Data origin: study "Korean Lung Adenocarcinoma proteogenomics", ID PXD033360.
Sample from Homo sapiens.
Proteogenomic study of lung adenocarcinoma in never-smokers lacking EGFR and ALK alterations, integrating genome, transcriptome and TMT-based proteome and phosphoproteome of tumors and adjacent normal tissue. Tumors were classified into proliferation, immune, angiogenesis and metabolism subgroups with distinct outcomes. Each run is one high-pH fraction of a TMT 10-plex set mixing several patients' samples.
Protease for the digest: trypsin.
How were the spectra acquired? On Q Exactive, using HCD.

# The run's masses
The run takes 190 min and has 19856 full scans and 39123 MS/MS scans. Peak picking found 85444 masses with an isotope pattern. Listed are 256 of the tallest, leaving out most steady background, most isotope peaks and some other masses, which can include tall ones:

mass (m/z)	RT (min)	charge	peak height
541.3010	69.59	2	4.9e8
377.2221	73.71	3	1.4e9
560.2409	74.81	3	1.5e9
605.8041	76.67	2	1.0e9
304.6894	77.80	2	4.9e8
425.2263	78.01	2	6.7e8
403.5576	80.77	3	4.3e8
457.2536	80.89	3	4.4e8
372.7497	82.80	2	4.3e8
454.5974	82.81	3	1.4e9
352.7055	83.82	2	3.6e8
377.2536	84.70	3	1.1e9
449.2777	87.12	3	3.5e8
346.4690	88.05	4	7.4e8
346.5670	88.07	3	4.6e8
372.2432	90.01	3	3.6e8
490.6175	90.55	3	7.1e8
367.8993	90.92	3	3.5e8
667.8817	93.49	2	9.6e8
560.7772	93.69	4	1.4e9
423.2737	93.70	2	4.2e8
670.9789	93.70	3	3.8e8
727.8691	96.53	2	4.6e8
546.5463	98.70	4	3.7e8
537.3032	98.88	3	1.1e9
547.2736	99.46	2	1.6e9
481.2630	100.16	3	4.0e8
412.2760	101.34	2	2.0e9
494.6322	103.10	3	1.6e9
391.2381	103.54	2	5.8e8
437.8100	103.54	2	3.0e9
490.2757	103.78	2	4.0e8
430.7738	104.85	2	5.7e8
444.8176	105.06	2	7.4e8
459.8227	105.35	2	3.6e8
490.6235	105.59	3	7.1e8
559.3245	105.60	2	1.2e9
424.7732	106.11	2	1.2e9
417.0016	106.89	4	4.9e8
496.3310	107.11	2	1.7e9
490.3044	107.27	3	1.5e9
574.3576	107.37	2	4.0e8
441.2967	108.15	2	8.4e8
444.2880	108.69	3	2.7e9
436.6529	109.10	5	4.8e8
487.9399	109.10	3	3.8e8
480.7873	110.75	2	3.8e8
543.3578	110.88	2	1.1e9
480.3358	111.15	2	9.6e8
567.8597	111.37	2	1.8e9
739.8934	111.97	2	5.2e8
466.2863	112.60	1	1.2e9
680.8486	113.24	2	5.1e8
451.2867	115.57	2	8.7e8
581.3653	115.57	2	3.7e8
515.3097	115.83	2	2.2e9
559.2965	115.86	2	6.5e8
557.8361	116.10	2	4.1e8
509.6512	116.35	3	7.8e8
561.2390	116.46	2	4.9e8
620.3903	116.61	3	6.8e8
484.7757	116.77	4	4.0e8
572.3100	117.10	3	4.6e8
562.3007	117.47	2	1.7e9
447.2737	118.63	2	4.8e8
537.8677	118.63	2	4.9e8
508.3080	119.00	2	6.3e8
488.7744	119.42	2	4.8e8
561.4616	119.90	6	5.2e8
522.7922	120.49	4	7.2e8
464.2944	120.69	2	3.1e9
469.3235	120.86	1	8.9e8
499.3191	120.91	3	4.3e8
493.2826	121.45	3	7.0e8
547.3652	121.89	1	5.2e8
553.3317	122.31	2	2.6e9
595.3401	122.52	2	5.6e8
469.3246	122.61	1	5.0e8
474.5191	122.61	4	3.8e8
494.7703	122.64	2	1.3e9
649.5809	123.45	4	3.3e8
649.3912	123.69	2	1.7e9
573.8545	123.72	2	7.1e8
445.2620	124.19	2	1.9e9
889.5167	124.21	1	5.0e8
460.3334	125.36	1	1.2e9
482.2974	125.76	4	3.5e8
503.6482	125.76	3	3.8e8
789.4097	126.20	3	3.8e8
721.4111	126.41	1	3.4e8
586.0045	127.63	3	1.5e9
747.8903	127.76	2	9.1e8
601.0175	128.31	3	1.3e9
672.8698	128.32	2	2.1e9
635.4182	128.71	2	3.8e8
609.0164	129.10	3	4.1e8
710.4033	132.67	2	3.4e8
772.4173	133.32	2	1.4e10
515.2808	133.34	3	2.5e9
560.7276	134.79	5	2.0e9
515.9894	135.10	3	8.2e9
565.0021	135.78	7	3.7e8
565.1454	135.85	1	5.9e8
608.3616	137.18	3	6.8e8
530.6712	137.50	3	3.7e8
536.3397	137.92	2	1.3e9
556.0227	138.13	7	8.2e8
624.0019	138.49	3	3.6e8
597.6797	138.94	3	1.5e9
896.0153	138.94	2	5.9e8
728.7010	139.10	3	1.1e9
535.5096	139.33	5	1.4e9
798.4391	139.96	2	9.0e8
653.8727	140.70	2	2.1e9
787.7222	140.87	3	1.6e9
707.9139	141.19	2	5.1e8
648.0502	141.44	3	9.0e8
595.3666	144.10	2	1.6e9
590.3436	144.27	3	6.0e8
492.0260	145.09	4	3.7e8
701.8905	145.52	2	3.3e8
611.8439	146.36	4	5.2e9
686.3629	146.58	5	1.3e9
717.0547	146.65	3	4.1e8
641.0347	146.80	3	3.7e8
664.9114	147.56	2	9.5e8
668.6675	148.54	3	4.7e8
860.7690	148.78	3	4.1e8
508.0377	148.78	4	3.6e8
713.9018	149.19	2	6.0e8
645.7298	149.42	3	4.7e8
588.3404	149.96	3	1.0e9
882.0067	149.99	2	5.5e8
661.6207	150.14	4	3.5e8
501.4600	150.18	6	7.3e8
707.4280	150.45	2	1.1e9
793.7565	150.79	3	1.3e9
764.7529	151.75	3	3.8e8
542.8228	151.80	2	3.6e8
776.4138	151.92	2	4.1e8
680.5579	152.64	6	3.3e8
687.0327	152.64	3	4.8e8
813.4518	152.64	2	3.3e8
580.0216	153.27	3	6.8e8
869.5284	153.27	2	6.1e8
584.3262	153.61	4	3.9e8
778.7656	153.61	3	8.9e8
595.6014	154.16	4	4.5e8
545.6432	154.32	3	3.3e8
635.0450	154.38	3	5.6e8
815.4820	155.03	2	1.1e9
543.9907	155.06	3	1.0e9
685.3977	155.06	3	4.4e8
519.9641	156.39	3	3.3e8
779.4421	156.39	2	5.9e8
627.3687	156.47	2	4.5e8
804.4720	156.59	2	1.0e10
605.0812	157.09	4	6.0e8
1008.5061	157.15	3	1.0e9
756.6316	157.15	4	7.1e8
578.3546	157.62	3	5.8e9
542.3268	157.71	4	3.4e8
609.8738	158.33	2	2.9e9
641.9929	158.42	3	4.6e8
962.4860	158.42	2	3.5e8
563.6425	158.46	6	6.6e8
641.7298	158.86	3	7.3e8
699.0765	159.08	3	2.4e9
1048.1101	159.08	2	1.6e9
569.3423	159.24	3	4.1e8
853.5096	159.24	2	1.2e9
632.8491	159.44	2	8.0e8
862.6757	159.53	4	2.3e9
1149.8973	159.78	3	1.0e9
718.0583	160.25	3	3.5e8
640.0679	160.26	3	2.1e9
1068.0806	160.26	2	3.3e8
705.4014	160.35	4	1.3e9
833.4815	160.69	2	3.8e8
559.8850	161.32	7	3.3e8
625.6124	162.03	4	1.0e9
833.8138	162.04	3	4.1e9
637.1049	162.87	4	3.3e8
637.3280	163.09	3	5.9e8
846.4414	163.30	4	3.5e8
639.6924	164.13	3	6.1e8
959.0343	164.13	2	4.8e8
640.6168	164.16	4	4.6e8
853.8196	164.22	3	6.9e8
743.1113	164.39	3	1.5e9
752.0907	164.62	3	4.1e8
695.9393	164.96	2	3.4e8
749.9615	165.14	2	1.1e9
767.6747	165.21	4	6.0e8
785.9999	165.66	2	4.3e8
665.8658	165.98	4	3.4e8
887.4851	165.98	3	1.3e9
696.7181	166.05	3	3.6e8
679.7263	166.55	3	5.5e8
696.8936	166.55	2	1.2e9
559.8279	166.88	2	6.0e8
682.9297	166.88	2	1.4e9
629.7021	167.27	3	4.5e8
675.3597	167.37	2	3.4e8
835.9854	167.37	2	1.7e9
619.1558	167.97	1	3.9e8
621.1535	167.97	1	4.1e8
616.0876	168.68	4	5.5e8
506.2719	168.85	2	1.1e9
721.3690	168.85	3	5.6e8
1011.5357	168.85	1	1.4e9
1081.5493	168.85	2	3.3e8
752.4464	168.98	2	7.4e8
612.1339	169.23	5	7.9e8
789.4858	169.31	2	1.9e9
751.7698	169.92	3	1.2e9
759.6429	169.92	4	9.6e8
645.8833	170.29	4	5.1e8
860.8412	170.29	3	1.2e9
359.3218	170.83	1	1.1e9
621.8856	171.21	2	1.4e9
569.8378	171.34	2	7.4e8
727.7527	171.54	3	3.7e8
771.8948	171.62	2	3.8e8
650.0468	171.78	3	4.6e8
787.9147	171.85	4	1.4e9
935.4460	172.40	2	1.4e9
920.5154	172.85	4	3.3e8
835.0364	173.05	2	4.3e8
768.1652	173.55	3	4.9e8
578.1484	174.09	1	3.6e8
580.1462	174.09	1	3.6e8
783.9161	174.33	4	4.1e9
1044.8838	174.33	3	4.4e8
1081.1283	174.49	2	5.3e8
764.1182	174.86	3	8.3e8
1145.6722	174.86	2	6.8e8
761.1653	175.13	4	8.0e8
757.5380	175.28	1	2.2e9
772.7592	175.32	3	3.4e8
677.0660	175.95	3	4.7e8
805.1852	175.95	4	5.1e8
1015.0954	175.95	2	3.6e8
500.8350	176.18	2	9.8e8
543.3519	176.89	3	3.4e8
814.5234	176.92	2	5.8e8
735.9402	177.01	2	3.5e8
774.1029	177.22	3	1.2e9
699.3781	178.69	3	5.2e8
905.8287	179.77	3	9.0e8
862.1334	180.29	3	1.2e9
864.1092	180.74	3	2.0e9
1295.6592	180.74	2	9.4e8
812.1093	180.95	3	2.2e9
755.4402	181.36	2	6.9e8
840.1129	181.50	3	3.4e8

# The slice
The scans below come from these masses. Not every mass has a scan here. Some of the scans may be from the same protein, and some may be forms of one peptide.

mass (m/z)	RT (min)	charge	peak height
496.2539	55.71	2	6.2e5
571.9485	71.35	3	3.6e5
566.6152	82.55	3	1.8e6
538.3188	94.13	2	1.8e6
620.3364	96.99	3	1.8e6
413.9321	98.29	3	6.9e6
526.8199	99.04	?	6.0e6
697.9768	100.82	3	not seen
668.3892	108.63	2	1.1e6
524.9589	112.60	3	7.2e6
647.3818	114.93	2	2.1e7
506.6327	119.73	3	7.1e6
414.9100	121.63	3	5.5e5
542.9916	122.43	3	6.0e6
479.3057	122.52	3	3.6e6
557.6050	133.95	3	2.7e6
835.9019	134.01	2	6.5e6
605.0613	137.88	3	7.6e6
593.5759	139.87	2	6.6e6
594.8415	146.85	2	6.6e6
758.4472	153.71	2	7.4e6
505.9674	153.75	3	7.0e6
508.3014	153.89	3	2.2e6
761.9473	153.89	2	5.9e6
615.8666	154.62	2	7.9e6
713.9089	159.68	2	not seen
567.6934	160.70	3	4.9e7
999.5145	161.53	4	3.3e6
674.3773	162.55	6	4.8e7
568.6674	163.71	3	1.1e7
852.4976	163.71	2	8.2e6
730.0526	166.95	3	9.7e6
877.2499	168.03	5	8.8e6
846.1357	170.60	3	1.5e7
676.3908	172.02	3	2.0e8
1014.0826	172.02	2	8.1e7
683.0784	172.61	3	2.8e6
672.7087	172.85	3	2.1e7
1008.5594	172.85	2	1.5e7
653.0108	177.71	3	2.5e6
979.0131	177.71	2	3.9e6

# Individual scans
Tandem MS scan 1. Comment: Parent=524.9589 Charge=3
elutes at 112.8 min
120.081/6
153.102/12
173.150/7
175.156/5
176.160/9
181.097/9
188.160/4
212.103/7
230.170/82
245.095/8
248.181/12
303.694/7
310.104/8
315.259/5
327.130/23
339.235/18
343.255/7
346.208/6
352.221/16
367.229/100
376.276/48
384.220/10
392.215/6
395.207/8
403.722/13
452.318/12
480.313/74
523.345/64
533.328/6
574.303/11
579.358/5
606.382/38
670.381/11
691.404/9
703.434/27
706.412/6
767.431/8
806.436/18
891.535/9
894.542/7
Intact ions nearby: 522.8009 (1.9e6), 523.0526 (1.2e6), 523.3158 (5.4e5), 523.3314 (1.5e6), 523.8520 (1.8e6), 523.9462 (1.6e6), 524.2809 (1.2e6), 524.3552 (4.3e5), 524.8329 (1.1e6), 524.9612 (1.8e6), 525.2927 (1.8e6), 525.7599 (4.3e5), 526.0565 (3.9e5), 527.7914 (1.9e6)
Assigned peaks:
120.081,imm. F
212.103,int. PN
230.170,cleaved tag
245.095,int. PM[Oxidation]
327.130,int. PND
339.235,a1
346.208,b4^2
352.221,y4-CH4SO^2
367.229,b1
376.276,y1
384.220,y4^2
395.207,b5-NH3^2
403.722,b5^2
452.318,a2
480.313,b2
523.345,y2
606.382,y3-CH4SO
670.381,y3
691.404,b4
703.434,y4-CH4SO
767.431,y4
806.436,b5
Candidate: [TMT6plex]-HLPNDPM[Oxidation]FK[TMT6plex] (prob. 0.99)

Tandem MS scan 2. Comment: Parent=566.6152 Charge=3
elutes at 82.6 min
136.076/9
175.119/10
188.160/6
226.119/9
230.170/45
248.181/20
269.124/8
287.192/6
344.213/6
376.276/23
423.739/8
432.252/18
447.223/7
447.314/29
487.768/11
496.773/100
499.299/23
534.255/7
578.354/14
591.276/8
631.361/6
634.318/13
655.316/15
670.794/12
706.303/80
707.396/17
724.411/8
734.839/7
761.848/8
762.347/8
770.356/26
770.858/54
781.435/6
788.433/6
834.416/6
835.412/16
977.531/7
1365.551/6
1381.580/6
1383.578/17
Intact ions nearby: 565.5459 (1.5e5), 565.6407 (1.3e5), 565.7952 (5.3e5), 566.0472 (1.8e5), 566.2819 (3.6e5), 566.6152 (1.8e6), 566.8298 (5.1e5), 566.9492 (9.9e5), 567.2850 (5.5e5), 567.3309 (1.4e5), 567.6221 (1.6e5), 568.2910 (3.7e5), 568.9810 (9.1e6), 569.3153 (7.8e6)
Assigned peaks:
230.170,cleaved tag
287.192,b1
376.276,y1
423.739,y5-NH3^2
432.252,y5^2
447.223,b2
447.314,y2
487.768,y6-H2O^2
496.773,y6^2
534.255,b3
578.354,y3
591.276,b4
706.303,b5
707.396,y4
Candidate: [TMT6plex]-GC[Carbamidomethyl]SGDEREMAK[TMT6plex] (prob. 0.99)

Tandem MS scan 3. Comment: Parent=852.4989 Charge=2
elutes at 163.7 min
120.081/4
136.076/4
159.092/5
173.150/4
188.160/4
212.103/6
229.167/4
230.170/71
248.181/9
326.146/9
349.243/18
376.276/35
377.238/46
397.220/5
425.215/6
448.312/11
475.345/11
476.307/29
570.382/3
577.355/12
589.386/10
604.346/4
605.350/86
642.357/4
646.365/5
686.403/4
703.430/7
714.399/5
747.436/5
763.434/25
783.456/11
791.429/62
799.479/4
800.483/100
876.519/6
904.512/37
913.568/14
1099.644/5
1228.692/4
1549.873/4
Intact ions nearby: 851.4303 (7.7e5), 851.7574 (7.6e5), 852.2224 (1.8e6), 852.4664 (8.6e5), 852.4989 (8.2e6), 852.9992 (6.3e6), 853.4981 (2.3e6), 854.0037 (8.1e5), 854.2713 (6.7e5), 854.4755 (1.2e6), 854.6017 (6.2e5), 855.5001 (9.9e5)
Assigned peaks:
120.081,imm. F
159.092,imm. W
212.103,int. PN
230.170,cleaved tag
326.146,int. PNN
349.243,a1
376.276,y1
377.238,b1
425.215,int. PNNV
448.312,a2
475.345,y2
476.307,b2
577.355,a3
589.386,y3
605.350,b3
686.403,y4-NH3
703.430,y4
763.434,a4
783.456,y5-NH3
791.429,b4
800.483,y5
876.519,a5
904.512,b5
913.568,y6
1099.644,y7
1228.692,y8
Candidate: [TMT6plex]-FVEWIPNNVK[TMT6plex] (prob. 0.99)

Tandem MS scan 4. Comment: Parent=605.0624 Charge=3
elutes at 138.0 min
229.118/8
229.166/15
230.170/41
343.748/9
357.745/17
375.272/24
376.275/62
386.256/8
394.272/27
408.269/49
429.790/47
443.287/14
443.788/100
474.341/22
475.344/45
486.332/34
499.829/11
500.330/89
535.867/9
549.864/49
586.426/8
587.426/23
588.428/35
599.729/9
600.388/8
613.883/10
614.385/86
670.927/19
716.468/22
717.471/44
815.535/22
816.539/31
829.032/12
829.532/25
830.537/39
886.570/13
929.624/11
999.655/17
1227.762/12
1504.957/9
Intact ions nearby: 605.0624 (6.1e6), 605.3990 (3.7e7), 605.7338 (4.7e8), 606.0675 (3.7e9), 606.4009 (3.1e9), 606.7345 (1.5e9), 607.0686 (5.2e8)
Assigned peaks:
230.170,cleaved tag
376.275,y1
408.269,b3^2
443.287,y6^2
499.829,y7^2
500.330,b5^2
587.426,b1
613.883,y9^2
614.385,b7^2
670.927,b8^2
815.535,b3
999.655,b5
1227.762,b7
Candidate: [TMT6plex]-K[TMT6plex]DILADLIPK[TMT6plex] (prob. 0.98)

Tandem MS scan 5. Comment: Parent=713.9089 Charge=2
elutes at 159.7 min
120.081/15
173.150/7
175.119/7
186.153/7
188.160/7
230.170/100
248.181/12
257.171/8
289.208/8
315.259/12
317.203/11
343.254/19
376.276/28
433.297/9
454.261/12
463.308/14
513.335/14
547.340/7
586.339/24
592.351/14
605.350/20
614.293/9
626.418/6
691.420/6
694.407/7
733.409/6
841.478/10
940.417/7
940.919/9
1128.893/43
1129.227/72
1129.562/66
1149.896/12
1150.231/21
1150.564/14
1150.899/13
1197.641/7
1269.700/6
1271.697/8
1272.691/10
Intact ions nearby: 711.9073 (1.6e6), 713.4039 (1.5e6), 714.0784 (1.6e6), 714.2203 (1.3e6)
Assigned peaks:
120.081,imm. F
230.170,cleaved tag
315.259,a1
343.254,b1
376.276,y1
433.297,y2
547.340,y3
586.339,b3
694.407,y4
733.409,b4
841.478,y5
Candidate: [TMT6plex]-LQDFFNGK[TMT6plex] (prob. 0.99)

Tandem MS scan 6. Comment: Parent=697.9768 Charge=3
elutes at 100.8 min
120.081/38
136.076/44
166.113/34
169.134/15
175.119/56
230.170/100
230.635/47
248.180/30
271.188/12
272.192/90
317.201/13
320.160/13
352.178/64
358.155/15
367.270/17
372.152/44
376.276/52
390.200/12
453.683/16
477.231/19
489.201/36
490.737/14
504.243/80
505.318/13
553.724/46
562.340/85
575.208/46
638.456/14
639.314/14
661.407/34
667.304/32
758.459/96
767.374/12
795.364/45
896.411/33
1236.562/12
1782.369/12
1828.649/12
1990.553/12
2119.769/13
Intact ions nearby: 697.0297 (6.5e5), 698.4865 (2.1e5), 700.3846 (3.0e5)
Assigned peaks:
120.081,imm. F
136.076,imm. Y
166.113,y2^2
175.119,y1
230.170,cleaved tag
230.635,y3^2
352.178,y6^2
390.200,b1
504.243,b2
639.314,a3
667.304,b3
767.374,a4
795.364,b4
896.411,b5
Candidate: [TMT6plex]-C[Carbamidomethyl]NYQTFC[Carbamidomethyl]ADGADERR (prob. 0.98)

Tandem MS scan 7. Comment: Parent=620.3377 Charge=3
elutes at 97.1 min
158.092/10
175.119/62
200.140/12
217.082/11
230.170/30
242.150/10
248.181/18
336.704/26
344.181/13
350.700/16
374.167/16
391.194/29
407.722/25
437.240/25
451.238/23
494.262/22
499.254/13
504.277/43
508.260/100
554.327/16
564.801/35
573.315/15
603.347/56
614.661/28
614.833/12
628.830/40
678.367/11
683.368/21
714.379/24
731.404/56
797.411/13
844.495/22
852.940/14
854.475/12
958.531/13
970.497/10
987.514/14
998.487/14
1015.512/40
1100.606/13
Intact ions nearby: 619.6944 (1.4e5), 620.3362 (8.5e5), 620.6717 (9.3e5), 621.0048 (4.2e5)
Assigned peaks:
158.092,y1-NH3
175.119,y1
217.082,int. SE
230.170,cleaved tag
242.150,int. IQ
350.700,b4^2
374.167,y3-NH3
391.194,y3
407.722,b5^2
451.238,b6^2
499.254,b7-H2O^2
504.277,y4
508.260,b7^2
554.327,b3-NH3
564.801,b8^2
603.347,y5
614.661,precursor-NH3^3
628.830,b9^2
678.367,b10^2
683.368,b4-NH3
714.379,y6-NH3
731.404,y6
797.411,b5-NH3
844.495,y7
958.531,y8
987.514,a7
998.487,b7-NH3
1015.512,b7
Candidate: [TMT6plex]-RANENSNIQVLSER (prob. 0.99)

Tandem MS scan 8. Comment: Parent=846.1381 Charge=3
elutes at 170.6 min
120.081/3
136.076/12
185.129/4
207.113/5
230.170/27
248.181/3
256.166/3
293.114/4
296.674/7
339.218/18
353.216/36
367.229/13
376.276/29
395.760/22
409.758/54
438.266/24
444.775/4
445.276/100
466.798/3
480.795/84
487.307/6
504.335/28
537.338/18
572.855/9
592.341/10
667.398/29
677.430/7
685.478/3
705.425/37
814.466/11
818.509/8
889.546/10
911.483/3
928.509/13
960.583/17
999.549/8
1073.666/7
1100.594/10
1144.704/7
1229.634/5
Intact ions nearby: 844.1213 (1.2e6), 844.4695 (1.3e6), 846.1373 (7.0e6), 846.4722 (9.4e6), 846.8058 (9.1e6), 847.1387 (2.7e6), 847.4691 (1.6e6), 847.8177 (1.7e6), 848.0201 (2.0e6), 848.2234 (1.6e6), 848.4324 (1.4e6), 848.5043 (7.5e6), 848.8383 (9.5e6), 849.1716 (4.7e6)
Assigned peaks:
120.081,imm. F
136.076,imm. Y
185.129,int. IA
230.170,cleaved tag
256.166,int. IAA
293.114,int. YE
296.674,b4^2
353.216,b5^2
367.229,b1
376.276,y1
409.758,b6^2
438.266,b2
445.276,b7^2
480.795,b8^2
487.307,y2-NH3
504.335,y2
537.338,b9^2
572.855,b10^2
592.341,b4
667.398,y3
677.430,a5
705.425,b5
814.466,y4
818.509,b6
889.546,b7
911.483,y5-NH3
928.509,y5
960.583,b8
999.549,y6
1073.666,b9
1100.594,y7
1144.704,b10
1229.634,y8
Candidate: [TMT6plex]-HAPGLIAALAYETANFYQK[TMT6plex] (prob. 0.99)

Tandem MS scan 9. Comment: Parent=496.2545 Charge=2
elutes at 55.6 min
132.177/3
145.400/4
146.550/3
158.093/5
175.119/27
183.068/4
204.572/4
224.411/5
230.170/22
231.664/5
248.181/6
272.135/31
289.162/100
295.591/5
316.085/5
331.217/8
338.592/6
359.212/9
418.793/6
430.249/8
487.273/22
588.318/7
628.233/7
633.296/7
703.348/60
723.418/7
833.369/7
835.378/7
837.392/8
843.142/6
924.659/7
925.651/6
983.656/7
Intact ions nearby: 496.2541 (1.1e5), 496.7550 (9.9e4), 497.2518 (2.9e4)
Assigned peaks:
158.093,y1-NH3
175.119,y1
230.170,cleaved tag
272.135,y2-NH3
289.162,y2
331.217,a1
359.212,b1
430.249,b2
487.273,b3
588.318,b4
633.296,y6
703.348,b5
Candidate: [TMT6plex]-EAGTDNR (prob. 0.99)

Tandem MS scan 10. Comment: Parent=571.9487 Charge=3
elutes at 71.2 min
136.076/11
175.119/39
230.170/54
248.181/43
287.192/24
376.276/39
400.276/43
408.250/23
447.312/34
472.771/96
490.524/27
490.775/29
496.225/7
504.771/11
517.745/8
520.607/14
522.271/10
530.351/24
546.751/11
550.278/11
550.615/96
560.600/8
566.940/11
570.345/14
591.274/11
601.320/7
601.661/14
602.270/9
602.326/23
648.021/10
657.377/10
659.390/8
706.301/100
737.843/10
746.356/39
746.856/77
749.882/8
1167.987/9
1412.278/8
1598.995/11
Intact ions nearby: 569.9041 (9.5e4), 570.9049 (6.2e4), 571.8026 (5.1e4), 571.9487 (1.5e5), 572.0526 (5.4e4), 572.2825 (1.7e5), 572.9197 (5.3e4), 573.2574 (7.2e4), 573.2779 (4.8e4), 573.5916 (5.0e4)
Relative to scan 2, this peptide measures about 16.00 Da heavier. Recurring here: that scan's b1, b4, b5, y1 and y2. Moved by the same mass, divided by the ion's charge: that scan's y6^2 to 504.771.
Assigned peaks:
230.170,cleaved tag
287.192,b1
376.276,y1
447.312,y2
472.771,y6-CH4SO^2
496.225,b7^2
504.771,y6^2
530.351,y3-CH4SO
550.615,precursor-CH4SO^3
591.274,b4
659.390,y4-CH4SO
706.301,b5
Candidate: [TMT6plex]-GC[Carbamidomethyl]SGDEREM[Oxidation]AK[TMT6plex] (prob. 0.99)

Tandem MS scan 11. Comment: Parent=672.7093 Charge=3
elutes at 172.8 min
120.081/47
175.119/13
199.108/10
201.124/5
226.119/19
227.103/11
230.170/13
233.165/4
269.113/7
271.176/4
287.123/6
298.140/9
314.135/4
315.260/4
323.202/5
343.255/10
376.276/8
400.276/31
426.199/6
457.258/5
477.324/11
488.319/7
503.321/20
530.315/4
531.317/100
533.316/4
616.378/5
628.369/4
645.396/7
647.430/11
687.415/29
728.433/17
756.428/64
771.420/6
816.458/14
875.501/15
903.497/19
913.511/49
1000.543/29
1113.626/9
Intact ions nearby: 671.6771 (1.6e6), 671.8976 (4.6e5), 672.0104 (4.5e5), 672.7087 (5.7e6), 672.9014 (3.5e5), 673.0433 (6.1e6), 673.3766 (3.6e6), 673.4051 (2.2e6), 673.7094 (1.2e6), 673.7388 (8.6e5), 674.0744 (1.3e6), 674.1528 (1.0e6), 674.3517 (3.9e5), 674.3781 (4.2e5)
Assigned peaks:
120.081,imm. F
175.119,y1
199.108,int. PE-CO
201.124,int. LS
226.119,int. PQ
227.103,int. PE
230.170,cleaved tag
271.176,y2-NH3
298.140,int. PEA
314.135,int. SPE
315.260,a1
343.255,b1
400.276,b2
426.199,int. PEAQ
457.258,y8^2
488.319,y4
503.321,a3
531.317,b3
616.378,y5
628.369,b4
687.415,y6
728.433,a5
756.428,b5
816.458,y7
875.501,a6
903.497,b6
913.511,y8
1000.543,y9
1113.626,y10
Candidate: [TMT6plex]-LGMPQFLSPEAQSLLR (prob. 0.99)

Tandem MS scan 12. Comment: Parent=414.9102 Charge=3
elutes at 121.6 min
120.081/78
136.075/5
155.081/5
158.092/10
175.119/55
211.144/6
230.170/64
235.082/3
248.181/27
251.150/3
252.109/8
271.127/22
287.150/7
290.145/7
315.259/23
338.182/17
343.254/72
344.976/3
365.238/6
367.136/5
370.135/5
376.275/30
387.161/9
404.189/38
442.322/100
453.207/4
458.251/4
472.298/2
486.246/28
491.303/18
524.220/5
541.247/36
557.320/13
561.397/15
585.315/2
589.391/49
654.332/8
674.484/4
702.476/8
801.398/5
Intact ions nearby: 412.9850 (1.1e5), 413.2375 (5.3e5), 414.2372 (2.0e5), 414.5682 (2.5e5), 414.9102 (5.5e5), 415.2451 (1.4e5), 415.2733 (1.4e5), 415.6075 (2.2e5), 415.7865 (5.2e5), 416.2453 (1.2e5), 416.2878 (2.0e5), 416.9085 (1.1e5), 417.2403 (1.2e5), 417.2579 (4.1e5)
Assigned peaks:
120.081,imm. F
158.092,y1-NH3
175.119,y1
230.170,cleaved tag
251.150,int. LH
252.109,int. HN
271.127,y4^2
290.145,y2
315.259,a1
343.254,b1
367.136,int. HND
387.161,y3-NH3
404.189,y3
442.322,b2
524.220,y4-NH3
541.247,y4
561.397,a3
589.391,b3
654.332,y5
674.484,a4
702.476,b4
801.398,y6
Candidate: [TMT6plex]-IVFLHNDR (prob. 0.99)

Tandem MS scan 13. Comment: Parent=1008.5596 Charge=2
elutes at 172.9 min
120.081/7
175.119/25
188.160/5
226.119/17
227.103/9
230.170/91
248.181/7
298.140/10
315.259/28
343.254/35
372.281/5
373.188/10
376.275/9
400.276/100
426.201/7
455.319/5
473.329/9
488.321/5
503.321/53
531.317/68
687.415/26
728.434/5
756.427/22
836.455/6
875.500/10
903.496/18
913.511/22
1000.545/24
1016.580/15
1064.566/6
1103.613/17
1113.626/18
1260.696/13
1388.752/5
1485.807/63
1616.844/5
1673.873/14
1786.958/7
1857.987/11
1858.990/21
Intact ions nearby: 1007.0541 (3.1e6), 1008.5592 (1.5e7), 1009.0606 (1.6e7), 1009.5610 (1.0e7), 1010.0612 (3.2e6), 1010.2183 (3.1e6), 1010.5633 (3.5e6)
Same neutral mass as scan 11, in a different charge state and at about the same time. The peaks in common include scan 11's b5, b6, y1, y4, y6, y8, y9 and y10.
Assigned peaks:
120.081,imm. F
175.119,y1
226.119,int. PQ
227.103,int. PE
230.170,cleaved tag
298.140,int. PEA
315.259,a1
343.254,b1
372.281,a2
373.188,int. PQF
400.276,b2
426.201,int. PEAQ
488.321,y4
503.321,a3
531.317,b3
687.415,y6
728.434,a5
756.427,b5
875.500,a6
903.496,b6
913.511,y8
1000.545,y9
1016.580,b7
1103.613,b8
1113.626,y10
1260.696,y11
1388.752,y12
1485.807,y13
1616.844,y14
1673.873,y15
Candidate: [TMT6plex]-LGMPQFLSPEAQSLLR (prob. 0.99)

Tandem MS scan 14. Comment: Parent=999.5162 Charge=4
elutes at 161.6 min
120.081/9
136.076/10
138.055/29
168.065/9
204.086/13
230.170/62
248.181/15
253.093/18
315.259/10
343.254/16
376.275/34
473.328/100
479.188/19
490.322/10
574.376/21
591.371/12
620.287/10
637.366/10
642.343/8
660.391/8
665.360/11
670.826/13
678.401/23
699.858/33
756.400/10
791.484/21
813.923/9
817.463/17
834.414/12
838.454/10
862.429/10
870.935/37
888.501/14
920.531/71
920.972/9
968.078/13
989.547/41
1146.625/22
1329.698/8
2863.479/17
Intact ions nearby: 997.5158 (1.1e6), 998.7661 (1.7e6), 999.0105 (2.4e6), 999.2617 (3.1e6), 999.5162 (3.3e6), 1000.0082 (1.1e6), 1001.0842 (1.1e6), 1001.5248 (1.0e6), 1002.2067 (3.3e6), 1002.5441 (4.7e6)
Assigned peaks:
120.081,imm. F
136.076,imm. Y
230.170,cleaved tag
253.093,int. HD
315.259,a1
343.254,b1
376.275,y1
473.328,y2
479.188,int. PEHD
490.322,b2
574.376,y3
591.371,b3
642.343,b9^2
660.391,b4-H2O
678.401,b4
699.858,b10^2
756.400,b11^2
791.484,b5
817.463,y5
862.429,b13-NH3^2
870.935,b13^2
888.501,y6
920.531,b6
989.547,y7
1146.625,b8
Candidate: [TMT6plex]-IFTSLEPEHDLNDVC[Carbamidomethyl]LYPNSGM[Oxidation]LLTANETPK[TMT6plex] as its M+2 isotope (prob. 0.70); alternatively [TMT6plex]-IFTSLEPEHDLNDVC[Carbamidomethyl]LYP[Oxidation]NSGMLLTANETPK[TMT6plex] as its M+2 isotope (prob. 0.10); alternatively [TMT6plex]-IFTSLEPEHDLNDVC[Carbamidomethyl]LYPN[Deamidated]SGM[Oxidation]LLTANETPK[TMT6plex] as its M+1 isotope (prob. 0.05); alternatively something unlisted (prob. 0.15)

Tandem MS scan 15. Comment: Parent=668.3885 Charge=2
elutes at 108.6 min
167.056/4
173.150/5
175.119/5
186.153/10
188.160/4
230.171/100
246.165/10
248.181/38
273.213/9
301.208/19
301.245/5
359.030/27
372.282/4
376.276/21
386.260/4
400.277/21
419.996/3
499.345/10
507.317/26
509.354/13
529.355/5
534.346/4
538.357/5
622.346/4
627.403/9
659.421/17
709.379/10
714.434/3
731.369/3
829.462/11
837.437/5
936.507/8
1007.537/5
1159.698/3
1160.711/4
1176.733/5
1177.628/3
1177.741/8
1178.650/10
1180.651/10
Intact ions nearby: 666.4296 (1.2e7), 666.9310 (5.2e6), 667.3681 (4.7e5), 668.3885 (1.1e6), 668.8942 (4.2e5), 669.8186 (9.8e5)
Assigned peaks:
230.171,cleaved tag
273.213,a1
301.208,b1
372.282,a2
376.276,y1
400.277,b2
499.345,b3
507.317,y2
622.346,y3
627.403,b4
709.379,y4
714.434,b5
829.462,b6
837.437,y5
936.507,y6
Candidate: [TMT6plex]-AVVQSDMK[TMT6plex] (prob. 0.99)

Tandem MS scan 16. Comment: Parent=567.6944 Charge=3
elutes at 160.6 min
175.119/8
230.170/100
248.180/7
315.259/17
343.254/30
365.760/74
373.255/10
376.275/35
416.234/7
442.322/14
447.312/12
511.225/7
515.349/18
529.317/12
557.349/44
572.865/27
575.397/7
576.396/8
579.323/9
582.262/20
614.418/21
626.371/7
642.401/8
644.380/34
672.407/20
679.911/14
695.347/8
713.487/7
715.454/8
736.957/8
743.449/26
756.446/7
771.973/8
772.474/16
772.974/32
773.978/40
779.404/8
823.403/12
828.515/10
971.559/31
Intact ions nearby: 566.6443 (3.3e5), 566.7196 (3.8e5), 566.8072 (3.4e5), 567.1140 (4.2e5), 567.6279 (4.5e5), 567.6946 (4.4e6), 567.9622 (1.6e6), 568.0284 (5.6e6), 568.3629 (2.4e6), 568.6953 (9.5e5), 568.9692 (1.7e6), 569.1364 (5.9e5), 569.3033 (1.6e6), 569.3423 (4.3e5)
Assigned peaks:
230.170,cleaved tag
315.259,a1
343.254,b1
365.760,y4^2
376.275,y1
442.322,b2
515.349,y2-NH3
557.349,b3
572.865,y8^2
614.418,y3-NH3
626.371,b4-H2O
644.380,b4
679.911,y10^2
713.487,y4-NH3
715.454,a5
743.449,b5
828.515,y5-NH3
971.559,b7
Candidate: [TMT6plex]-LVDSVLDVVRK[TMT6plex] (prob. 0.99)

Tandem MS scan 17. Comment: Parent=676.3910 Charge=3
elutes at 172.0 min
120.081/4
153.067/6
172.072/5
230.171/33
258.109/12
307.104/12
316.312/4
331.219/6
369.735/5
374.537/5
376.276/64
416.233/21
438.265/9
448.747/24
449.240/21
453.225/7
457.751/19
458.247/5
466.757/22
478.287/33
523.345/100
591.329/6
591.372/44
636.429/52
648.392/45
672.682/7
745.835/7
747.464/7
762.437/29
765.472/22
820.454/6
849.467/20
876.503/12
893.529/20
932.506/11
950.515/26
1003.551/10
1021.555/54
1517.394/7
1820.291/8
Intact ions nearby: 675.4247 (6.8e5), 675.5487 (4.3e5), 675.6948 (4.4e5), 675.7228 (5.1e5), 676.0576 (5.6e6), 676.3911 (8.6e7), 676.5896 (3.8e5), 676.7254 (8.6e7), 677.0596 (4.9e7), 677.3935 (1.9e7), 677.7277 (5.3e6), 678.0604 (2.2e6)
Assigned peaks:
120.081,imm. F
172.072,int. GN
230.171,cleaved tag
258.109,int. QE
331.219,b1
376.276,y1
438.265,y5-H2O^2
478.287,b2
523.345,y2
591.372,b3
636.429,y3
648.392,b4
747.464,y4-H2O
762.437,b5
765.472,y4
849.467,b6
876.503,y5-NH3
893.529,y5
932.506,b7-H2O
950.515,b7
1003.551,b8-H2O
1021.555,b8
Candidate: [TMT6plex]-TFIGNSTAIQELFK[TMT6plex] (prob. 0.99)

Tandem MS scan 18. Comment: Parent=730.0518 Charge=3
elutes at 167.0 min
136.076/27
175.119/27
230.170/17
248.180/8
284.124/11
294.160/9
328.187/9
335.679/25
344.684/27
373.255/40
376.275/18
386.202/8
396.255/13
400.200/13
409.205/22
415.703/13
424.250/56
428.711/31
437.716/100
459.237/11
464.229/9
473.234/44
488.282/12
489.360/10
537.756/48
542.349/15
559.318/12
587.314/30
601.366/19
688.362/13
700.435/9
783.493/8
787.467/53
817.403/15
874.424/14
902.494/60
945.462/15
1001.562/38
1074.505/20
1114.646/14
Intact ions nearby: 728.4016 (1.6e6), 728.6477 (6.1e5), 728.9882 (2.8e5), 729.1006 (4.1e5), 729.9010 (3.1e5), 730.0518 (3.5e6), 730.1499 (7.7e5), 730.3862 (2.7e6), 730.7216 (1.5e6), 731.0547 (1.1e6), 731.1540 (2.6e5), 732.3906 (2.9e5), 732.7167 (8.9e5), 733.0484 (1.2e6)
Assigned peaks:
136.076,imm. Y
175.119,y1
230.170,cleaved tag
294.160,b3^2
328.187,int. LVD
335.679,b4-H2O^2
344.684,b4^2
373.255,y3
396.255,a2
400.200,b5-H2O^2
409.205,b5^2
424.250,b2
428.711,b6-H2O^2
437.716,b6^2
464.229,b7-H2O^2
473.234,b7^2
488.282,y4
537.756,b8^2
559.318,a3
587.314,b3
601.366,y5
688.362,b4
700.435,y6
787.467,y7
817.403,b5
874.424,b6
902.494,y8
945.462,b7
1001.562,y9
1074.505,b8
1114.646,y10
Candidate: [TMT6plex]-GHYTEGAELVDSVLDVVR (prob. 0.99)

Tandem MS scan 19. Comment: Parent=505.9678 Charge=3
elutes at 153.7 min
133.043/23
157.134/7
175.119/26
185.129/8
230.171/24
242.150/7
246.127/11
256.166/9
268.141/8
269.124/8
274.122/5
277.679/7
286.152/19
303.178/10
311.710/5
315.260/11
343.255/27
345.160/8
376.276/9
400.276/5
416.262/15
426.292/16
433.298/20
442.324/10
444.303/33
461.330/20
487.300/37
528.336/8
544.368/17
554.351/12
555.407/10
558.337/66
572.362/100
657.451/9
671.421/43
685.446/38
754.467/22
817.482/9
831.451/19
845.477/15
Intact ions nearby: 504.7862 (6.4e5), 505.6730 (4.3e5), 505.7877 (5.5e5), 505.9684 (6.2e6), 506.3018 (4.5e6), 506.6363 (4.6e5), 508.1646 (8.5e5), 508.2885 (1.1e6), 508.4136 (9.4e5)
Assigned peaks:
133.043,imm. C(cam)
157.134,int. LA-CO
175.119,y1
185.129,int. LA
230.171,cleaved tag
242.150,int. QL
246.127,int. LC[Carbamidomethyl]-CO
256.166,int. LAA
274.122,int. LC[Carbamidomethyl]
286.152,y2-NH3
303.178,y2
315.260,a1
343.255,b1
345.160,int. C[Carbamidomethyl]LA
416.262,y3
426.292,b2-H2O
444.303,b2
487.300,y4
544.368,a3
554.351,b3-H2O
558.337,y5
572.362,b3
657.451,a4
671.421,y6
685.446,b4
817.482,a5
831.451,y7
845.477,b5
Candidate: [TMT6plex]-ITQLC[Carbamidomethyl]LAAIQR (prob. 0.99)

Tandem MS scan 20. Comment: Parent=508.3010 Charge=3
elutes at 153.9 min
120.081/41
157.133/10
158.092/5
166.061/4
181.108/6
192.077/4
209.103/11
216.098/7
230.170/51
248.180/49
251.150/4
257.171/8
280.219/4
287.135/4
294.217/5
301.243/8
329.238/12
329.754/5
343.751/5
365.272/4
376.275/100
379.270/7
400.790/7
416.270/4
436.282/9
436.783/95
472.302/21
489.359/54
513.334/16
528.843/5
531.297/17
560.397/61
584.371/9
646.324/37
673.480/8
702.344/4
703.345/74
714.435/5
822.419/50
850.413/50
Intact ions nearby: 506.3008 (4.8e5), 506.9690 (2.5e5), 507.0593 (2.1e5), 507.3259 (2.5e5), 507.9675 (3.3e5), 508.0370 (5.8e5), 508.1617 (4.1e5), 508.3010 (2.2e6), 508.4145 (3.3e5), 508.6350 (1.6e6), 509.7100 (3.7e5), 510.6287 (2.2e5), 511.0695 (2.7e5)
Assigned peaks:
120.081,imm. F
230.170,cleaved tag
301.243,a1
329.238,b1
376.275,y1
416.270,b2
489.359,y2
531.297,b3
560.397,y3
646.324,b4
673.480,y4
703.345,b5
822.419,a6
850.413,b6
Candidate: [TMT6plex]-VSDDGFIAIK[TMT6plex] (prob. 0.99)

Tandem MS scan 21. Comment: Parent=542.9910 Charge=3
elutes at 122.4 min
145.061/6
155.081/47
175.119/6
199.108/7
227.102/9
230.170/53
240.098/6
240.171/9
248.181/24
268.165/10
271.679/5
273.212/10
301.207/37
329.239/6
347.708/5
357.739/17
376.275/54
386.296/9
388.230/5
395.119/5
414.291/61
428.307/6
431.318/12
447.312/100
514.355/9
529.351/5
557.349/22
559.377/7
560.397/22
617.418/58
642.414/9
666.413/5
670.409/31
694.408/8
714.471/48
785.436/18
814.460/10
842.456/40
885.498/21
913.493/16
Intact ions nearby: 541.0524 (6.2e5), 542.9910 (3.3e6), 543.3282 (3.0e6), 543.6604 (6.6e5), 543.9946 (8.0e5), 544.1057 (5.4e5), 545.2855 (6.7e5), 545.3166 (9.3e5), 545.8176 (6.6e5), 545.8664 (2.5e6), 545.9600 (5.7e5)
Assigned peaks:
155.081,int. PG
230.170,cleaved tag
268.165,int. PGI
273.212,a1
301.207,b1
357.739,y5^2
376.275,y1
386.296,a2
414.291,b2
447.312,y2
514.355,a3
560.397,y3
617.418,y4
642.414,a4
670.409,b4
714.471,y5
785.436,b5
814.460,a6
842.456,b6
885.498,a7
913.493,b7
Candidate: [TMT6plex]-ALQQN[Deamidated]GAPGIAK[TMT6plex] (prob. 0.99)

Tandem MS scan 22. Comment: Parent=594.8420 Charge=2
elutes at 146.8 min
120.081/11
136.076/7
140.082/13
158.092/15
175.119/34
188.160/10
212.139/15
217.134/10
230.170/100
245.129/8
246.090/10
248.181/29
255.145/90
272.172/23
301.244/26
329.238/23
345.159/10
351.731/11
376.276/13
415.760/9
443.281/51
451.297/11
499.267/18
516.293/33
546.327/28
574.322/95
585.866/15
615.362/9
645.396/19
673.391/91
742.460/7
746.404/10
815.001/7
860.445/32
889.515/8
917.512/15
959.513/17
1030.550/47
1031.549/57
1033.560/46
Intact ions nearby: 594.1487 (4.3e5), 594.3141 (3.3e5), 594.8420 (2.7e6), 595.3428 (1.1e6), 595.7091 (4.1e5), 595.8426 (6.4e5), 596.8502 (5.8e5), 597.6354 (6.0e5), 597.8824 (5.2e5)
Assigned peaks:
120.081,imm. F
158.092,y1-NH3
175.119,y1
217.134,int. PF-CO
230.170,cleaved tag
245.129,int. PF
246.090,int. NM
255.145,y2-NH3
272.172,y2
301.244,a1
329.238,b1
345.159,int. NMV
443.281,b2
499.267,y4-NH3
516.293,y4
546.327,a3
574.322,b3
615.362,y5
645.396,a4
673.391,b4
746.404,y6
860.445,y7
889.515,a6
917.512,b6
Candidate: [TMT6plex]-VNMVPFPR (prob. 0.99)

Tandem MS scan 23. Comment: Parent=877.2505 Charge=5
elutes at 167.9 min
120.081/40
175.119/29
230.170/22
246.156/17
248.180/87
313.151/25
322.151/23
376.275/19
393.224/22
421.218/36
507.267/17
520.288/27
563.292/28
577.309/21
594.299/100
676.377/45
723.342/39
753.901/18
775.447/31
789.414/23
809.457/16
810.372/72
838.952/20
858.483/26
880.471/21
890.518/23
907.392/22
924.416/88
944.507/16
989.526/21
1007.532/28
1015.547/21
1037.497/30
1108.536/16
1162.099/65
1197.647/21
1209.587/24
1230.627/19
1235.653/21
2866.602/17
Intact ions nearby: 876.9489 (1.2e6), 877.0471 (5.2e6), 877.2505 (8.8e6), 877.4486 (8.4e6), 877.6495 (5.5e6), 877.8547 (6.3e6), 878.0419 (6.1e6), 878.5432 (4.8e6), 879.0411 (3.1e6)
Assigned peaks:
120.081,imm. F
175.119,y1
230.170,cleaved tag
246.156,y2
313.151,int. PTN
322.151,int. PSH
393.224,y3
421.218,int. PSHV
507.267,y4
520.288,int. PSHVV
563.292,int. PTNLH
594.299,y5
723.342,y6
810.372,y7
907.392,y8-NH3
924.416,y8
1037.497,y9
1108.536,y10
1209.587,y11
Candidate: [TMT6plex]-AALPSHVVTMLDNFPTNLHPMSQLSAAVTALNSESNFAR as its M+1 isotope (prob. 0.70); alternatively [TMT6plex]-AALPSHVVTMLDNFPTN[Deamidated]LHPMSQLSAAVTALNSESNFAR (prob. 0.10); alternatively [TMT6plex]-AALPSHVVTMLDN[Deamidated]FPTNLHPMSQLSAAVTALNSESNFAR (prob. 0.05); alternatively something unlisted (prob. 0.15)
Either deamidation, or the instrument picked a heavier isotope.

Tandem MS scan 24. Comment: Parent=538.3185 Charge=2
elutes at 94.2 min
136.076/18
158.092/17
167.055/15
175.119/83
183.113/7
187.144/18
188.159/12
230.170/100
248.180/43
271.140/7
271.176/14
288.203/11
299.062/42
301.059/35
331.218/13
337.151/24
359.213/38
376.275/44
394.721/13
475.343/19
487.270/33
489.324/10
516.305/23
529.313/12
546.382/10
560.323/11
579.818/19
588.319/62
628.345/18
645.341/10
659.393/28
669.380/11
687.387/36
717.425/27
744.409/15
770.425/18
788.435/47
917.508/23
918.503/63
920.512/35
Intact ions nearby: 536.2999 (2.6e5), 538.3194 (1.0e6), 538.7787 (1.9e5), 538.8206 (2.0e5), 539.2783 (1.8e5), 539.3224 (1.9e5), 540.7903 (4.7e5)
Assigned peaks:
158.092,y1-NH3
175.119,y1
230.170,cleaved tag
271.176,y2-NH3
288.203,y2
331.218,a1
359.213,b1
487.270,b2
529.313,precursor-H2O^2
560.323,a3
588.319,b3
659.393,a4
669.380,b4-H2O
687.387,b4
717.425,y6
770.425,b5-H2O
788.435,b5
Candidate: [TMT6plex]-EQTVTIR (prob. 0.98)

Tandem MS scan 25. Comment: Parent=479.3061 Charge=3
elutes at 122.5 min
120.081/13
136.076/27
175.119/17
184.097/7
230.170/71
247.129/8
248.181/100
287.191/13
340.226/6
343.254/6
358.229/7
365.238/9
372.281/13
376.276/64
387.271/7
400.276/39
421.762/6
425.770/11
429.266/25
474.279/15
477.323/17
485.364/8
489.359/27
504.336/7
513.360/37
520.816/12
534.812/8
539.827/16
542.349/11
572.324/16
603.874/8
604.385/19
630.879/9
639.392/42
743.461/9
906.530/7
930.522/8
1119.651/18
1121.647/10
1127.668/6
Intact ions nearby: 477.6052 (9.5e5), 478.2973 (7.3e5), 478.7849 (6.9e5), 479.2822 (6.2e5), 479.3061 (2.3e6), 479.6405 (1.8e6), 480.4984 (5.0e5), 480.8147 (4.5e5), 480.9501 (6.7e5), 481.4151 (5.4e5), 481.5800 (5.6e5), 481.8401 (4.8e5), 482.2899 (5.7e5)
Assigned peaks:
136.076,imm. Y
230.170,cleaved tag
287.191,b1
372.281,a2
376.276,y1
400.276,b2
474.279,b6^2
485.364,a3
489.359,y2
513.360,b3
604.385,y3
743.461,y4-NH3
906.530,y5-NH3
930.522,b6-NH3
Candidate: [TMT6plex]-GIIYRDLK[TMT6plex] (prob. 0.60); alternatively [TMT6plex]-GIIYRDIK[TMT6plex] (prob. 0.35)
The sequence fits with Ile and with Leu.

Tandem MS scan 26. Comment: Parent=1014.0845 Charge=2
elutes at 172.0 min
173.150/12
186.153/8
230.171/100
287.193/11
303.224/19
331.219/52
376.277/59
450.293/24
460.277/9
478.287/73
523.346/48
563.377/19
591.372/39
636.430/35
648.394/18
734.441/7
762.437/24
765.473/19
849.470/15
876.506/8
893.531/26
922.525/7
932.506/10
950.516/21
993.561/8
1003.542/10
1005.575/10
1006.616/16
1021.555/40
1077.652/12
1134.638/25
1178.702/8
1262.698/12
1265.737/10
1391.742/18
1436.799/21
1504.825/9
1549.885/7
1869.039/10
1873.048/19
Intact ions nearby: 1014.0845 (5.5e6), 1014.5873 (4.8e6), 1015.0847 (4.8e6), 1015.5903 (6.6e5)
Same neutral mass as scan 17, at another charge and at about the same time. Recurring here: scan 17's b6, b7, b8, y1, y2, y3, y4 and y5.
Assigned peaks:
230.171,cleaved tag
303.224,a1
331.219,b1
376.277,y1
450.293,a2
460.277,b2-H2O
478.287,b2
523.346,y2
563.377,a3
591.372,b3
636.430,y3
648.394,b4
734.441,a5
762.437,b5
765.473,y4
849.470,b6
876.506,y5-NH3
893.531,y5
922.525,a7
932.506,b7-H2O
950.516,b7
993.561,a8
1003.542,b8-H2O
1005.575,precursor-NH3^2
1006.616,y6
1021.555,b8
1077.652,y7
1134.638,b9
1178.702,y8
1262.698,b10
1265.737,y9
1391.742,b11
1436.799,y11
1504.825,b12
1549.885,y12
Candidate: [TMT6plex]-TFIGNSTAIQELFK[TMT6plex] (prob. 0.99)

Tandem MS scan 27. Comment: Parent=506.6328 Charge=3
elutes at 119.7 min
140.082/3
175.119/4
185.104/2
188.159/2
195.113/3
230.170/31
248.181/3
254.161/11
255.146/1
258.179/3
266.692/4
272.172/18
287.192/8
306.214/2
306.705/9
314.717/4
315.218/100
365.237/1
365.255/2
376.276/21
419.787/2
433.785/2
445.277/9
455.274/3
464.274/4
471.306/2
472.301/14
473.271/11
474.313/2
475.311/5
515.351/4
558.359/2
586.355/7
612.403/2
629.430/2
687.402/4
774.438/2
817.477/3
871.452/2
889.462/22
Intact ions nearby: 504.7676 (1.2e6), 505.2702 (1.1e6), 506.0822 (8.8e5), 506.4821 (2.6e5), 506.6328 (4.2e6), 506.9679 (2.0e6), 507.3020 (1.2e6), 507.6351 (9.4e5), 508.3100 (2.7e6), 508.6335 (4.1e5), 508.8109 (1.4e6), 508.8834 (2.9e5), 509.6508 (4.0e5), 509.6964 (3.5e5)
Assigned peaks:
230.170,cleaved tag
254.161,int. PR
258.179,y2-NH3^2
266.692,y2^2
287.192,b1
306.705,y3-NH3^2
315.218,y3^2
376.276,y1
445.277,a2
473.271,b2
515.351,y2-NH3
558.359,a3
586.355,b3
612.403,y3-NH3
629.430,y3
687.402,b4
774.438,b5
871.452,b6-H2O
889.462,b6
Candidate: [TMT6plex]-GWLTSDPRK[TMT6plex] (prob. 0.99)

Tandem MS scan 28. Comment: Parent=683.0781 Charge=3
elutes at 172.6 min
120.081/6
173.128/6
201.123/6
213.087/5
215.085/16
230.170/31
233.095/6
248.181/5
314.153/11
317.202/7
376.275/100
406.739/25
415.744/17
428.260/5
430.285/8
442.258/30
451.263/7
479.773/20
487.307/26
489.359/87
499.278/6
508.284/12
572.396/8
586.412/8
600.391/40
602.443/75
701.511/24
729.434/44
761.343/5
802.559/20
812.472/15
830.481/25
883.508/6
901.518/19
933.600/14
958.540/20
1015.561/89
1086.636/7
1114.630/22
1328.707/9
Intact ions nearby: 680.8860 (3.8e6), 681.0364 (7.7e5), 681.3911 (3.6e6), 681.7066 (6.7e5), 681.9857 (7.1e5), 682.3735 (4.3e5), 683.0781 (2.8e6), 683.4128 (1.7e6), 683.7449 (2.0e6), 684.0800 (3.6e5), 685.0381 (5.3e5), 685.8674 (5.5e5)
Assigned peaks:
173.128,int. TV-CO
201.123,int. TV
215.085,int. MT-H2O
230.170,cleaved tag
233.095,int. MT
317.202,b1
376.275,y1
430.285,b2
487.307,b3
489.359,y2
572.396,a4
600.391,b4
602.443,y3
701.511,y4
729.434,b5
802.559,y5
812.472,b6-H2O
830.481,b6
883.508,b7-H2O
901.518,b7
933.600,y6
958.540,b8
1015.561,b9
1086.636,a10
1114.630,b10
1328.707,b12-H2O
Candidate: [TMT6plex]-SLGIETAGGVMTVLIK[TMT6plex] (prob. 0.99)

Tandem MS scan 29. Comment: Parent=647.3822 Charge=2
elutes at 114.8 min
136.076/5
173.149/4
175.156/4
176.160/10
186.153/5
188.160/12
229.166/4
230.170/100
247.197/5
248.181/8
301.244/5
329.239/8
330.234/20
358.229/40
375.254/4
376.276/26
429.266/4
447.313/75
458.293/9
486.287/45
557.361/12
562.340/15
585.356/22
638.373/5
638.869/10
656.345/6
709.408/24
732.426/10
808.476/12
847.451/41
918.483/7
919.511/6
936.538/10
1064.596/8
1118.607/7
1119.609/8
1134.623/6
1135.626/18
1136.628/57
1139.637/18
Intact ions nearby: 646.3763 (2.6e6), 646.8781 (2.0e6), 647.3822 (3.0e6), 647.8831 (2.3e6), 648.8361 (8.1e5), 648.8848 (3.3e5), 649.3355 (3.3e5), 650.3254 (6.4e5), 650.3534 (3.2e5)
Assigned peaks:
230.170,cleaved tag
330.234,a1
358.229,b1
376.276,y1
447.313,y2
458.293,a2
486.287,b2
557.361,a3
562.340,y3
585.356,b3
638.373,precursor-H2O^2
638.869,precursor-NH3^2
709.408,y4
732.426,b4
808.476,y5
847.451,b5
918.483,b6
919.511,y6-NH3
936.538,y6
Candidate: [TMT6plex]-QQVFDAK[TMT6plex] (prob. 0.99)

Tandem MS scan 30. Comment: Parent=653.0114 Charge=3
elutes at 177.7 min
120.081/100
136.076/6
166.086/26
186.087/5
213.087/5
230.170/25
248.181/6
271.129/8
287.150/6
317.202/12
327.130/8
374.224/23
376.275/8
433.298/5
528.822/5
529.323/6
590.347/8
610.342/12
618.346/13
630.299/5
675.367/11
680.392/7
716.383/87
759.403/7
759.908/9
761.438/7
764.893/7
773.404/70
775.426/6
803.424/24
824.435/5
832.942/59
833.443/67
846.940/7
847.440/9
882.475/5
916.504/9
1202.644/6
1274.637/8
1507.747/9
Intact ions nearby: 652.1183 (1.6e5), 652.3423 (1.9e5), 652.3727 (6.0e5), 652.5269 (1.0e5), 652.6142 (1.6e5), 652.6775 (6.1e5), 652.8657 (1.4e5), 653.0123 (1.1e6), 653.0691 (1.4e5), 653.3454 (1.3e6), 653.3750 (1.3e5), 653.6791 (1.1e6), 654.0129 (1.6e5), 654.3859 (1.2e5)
Assigned peaks:
120.081,imm. F
166.086,y1
186.087,int. GQ
213.087,int. PD
230.170,cleaved tag
317.202,b1
327.130,int. PDN
374.224,b2
590.347,a4
610.342,b9^2
618.346,b4
675.367,b5
716.383,b11^2
764.893,b12-NH3^2
773.404,b12^2
775.426,a6
803.424,b6
846.940,b13^2
847.440,b13^2 isotope
916.504,b7
1202.644,b9-NH3
Candidate: [TMT6plex]-SGPFGQIFRPDNFVF (prob. 0.99)

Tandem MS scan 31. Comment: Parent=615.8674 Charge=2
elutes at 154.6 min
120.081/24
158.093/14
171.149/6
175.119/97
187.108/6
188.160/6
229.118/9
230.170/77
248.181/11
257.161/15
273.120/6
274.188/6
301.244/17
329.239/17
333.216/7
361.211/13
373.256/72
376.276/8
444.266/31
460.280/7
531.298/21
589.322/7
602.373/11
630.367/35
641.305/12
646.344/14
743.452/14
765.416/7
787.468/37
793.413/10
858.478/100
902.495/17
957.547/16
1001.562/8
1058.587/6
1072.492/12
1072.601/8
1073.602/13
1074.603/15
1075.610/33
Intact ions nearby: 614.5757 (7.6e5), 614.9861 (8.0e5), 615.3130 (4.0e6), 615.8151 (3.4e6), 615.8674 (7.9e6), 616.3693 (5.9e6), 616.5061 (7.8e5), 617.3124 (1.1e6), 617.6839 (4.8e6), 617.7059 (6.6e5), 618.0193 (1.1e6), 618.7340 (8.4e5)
Against scan 18, this peptide measures about 957.41 Da lighter. The peaks in common include that scan's y1, y3, y7 and y8.
Assigned peaks:
158.093,y1-NH3
175.119,y1
187.108,int. SV
229.118,int. LD
230.170,cleaved tag
257.161,y2-NH3
274.188,y2
301.244,a1
329.239,b1
373.256,y3
444.266,b2
531.298,b3
602.373,a4
630.367,b4
743.452,b5
787.468,y7
858.478,b6
902.495,y8
957.547,b7
Candidate: [TMT6plex]-VDSVLDVVR (prob. 0.99)

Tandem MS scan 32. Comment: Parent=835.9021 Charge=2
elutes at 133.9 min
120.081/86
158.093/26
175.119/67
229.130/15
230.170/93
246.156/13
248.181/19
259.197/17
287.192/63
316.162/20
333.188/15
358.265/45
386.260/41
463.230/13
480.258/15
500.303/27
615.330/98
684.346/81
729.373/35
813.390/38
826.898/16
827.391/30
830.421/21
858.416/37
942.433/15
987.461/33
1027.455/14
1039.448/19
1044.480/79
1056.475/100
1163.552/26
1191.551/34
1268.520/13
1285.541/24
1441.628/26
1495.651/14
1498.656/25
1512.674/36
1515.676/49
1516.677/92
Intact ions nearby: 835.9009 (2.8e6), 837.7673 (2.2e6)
Assigned peaks:
120.081,imm. F
158.093,y1-NH3
175.119,y1
229.130,y2-NH3
230.170,cleaved tag
246.156,y2
259.197,a1
287.192,b1
316.162,y3-NH3
333.188,y3
358.265,a2
386.260,b2
463.230,y4-NH3
480.258,y4
500.303,b3
615.330,b4
684.346,y6
729.373,b5
813.390,y7
826.898,precursor-H2O^2
827.391,precursor-NH3^2
830.421,a6
858.416,b6
942.433,y8
987.461,b7
1027.455,b8-NH3
1039.448,y9-NH3
1044.480,b8
1056.475,y9
1163.552,a9
1191.551,b9
1268.520,y11-NH3
1285.541,y11
Candidate: [TMT6plex]-GVNDNEEGFFSAR (prob. 0.99)

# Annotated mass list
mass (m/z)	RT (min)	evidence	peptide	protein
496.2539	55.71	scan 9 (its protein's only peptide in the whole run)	[TMT6plex]-EAGTDNR	TRMT6 (rests on one peptide)
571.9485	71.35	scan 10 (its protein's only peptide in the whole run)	[TMT6plex]-GC[Carbamidomethyl]SGDEREM[Oxidation]AK[TMT6plex]	VIL1 (rests on one peptide)
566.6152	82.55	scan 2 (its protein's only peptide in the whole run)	[TMT6plex]-GC[Carbamidomethyl]SGDEREMAK[TMT6plex]	VIL1 (rests on one peptide)
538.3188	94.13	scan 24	[TMT6plex]-EQTVTIR	LRP10
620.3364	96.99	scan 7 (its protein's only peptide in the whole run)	[TMT6plex]-RANENSNIQVLSER	FIP1L1 (rests on one peptide)
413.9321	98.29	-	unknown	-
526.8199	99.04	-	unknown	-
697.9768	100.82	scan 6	[TMT6plex]-C[Carbamidomethyl]NYQTFC[Carbamidomethyl]ADGADERR	LRP10
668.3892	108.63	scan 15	[TMT6plex]-AVVQSDMK[TMT6plex]	HSPA8
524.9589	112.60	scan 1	[TMT6plex]-HLPNDPM[Oxidation]FK[TMT6plex]	CS
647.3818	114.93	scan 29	[TMT6plex]-QQVFDAK[TMT6plex]	TUBB
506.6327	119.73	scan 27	[TMT6plex]-GWLTSDPRK[TMT6plex]	FGB
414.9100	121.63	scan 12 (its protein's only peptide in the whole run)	[TMT6plex]-IVFLHNDR	NOL10 (rests on one peptide)
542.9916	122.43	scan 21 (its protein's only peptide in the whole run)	[TMT6plex]-ALQQN[Deamidated]GAPGIAK[TMT6plex]	ELOVL1 (rests on one peptide)
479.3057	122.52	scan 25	[TMT6plex]-GIIYRDLK[TMT6plex] (I or L uncertain)	RPS6KA3 (or a close relative)
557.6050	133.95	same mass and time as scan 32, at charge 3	[TMT6plex]-GVNDNEEGFFSAR	FGB
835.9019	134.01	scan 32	[TMT6plex]-GVNDNEEGFFSAR	FGB
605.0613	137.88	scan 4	[TMT6plex]-K[TMT6plex]DILADLIPK[TMT6plex]	CS
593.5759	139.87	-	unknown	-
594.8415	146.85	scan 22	[TMT6plex]-VNMVPFPR	TUBB (or a close relative)
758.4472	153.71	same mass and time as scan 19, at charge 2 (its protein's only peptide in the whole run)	[TMT6plex]-ITQLC[Carbamidomethyl]LAAIQR	MON2 (rests on one peptide)
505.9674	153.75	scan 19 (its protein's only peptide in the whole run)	[TMT6plex]-ITQLC[Carbamidomethyl]LAAIQR	MON2 (rests on one peptide)
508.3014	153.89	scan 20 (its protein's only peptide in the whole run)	[TMT6plex]-VSDDGFIAIK[TMT6plex]	PRODH (rests on one peptide)
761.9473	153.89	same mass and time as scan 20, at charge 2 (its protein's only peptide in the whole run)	[TMT6plex]-VSDDGFIAIK[TMT6plex]	PRODH (rests on one peptide)
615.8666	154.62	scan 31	[TMT6plex]-VDSVLDVVR	TUBB (or a close relative)
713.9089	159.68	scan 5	[TMT6plex]-LQDFFNGK[TMT6plex]	HSPA8 (or a close relative)
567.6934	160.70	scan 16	[TMT6plex]-LVDSVLDVVRK[TMT6plex]	TUBB (or a close relative)
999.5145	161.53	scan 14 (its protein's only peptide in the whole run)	[TMT6plex]-IFTSLEPEHDLNDVC[Carbamidomethyl]LYPNSGM[Oxidation]LLTANETPK[TMT6plex] as its M+2 isotope (modification uncertain)	NOL10 (rests on one peptide)
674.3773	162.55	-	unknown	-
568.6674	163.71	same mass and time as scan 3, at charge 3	[TMT6plex]-FVEWIPNNVK[TMT6plex]	TUBB (or a close relative)
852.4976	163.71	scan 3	[TMT6plex]-FVEWIPNNVK[TMT6plex]	TUBB (or a close relative)
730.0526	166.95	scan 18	[TMT6plex]-GHYTEGAELVDSVLDVVR	TUBB (or a close relative)
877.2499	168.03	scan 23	[TMT6plex]-AALPSHVVTMLDNFPTNLHPMSQLSAAVTALNSESNFAR as its M+1 isotope (uncertain)	CS
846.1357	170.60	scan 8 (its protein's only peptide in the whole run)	[TMT6plex]-HAPGLIAALAYETANFYQK[TMT6plex]	BROX (rests on one peptide)
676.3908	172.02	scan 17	[TMT6plex]-TFIGNSTAIQELFK[TMT6plex]	TUBB (or a close relative)
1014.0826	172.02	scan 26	[TMT6plex]-TFIGNSTAIQELFK[TMT6plex]	TUBB (or a close relative)
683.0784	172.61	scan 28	[TMT6plex]-SLGIETAGGVMTVLIK[TMT6plex]	HSPA8
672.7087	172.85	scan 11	[TMT6plex]-LGMPQFLSPEAQSLLR	RPS6KA3
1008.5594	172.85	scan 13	[TMT6plex]-LGMPQFLSPEAQSLLR	RPS6KA3
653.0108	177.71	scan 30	[TMT6plex]-SGPFGQIFRPDNFVF	TUBB (or a close relative)
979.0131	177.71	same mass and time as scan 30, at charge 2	[TMT6plex]-SGPFGQIFRPDNFVF	TUBB (or a close relative)

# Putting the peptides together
- Scans 1, 4 and 23: 3 peptides of Citrate synthase, mitochondrial (CS, O75390). These scans cover residues 34-43, 145-183 and 367-375 of its 466 residues.
- Scans 3, 16, 17, 18, 22, 26, 29, 30 and 31: 8 peptides of Tubulin beta chain (TUBB, P07437). These scans cover residues 78-92, 104-122, 255-262, 291-297, 341-350 and 366-379 of its 444 residues. 7 of the peptides could also come from a close relative.
- Scans 5, 15 and 28: 3 peptides of Heat shock cognate 71 kDa protein (HSPA8, P11142). These scans cover residues 81-88, 350-357 and 400-415 of its 646 residues. 1 of the peptides could also come from a close relative.
- Scans 6 and 24: 2 peptides of Low-density lipoprotein receptor-related protein 10 (LRP10, Q7Z4F1). These scans cover residues 66-72 and 381-395 of its 713 residues.
- Scans 11, 13 and 25: 2 peptides of Ribosomal protein S6 kinase alpha-3 (RPS6KA3, P51812). These scans cover residues 188-195 and 285-300 of its 740 residues. 1 of the peptides could also come from a close relative.
- Scans 12 and 14: 2 peptides of Nucleolar protein 10 (NOL10, Q9BSC4). These scans cover residues 110-117 and 305-335 of its 688 residues.
- Scans 27 and 32: 2 peptides of Fibrinogen beta chain (FGB, P02675). These scans cover residues 32-44 and 414-422 of its 491 residues.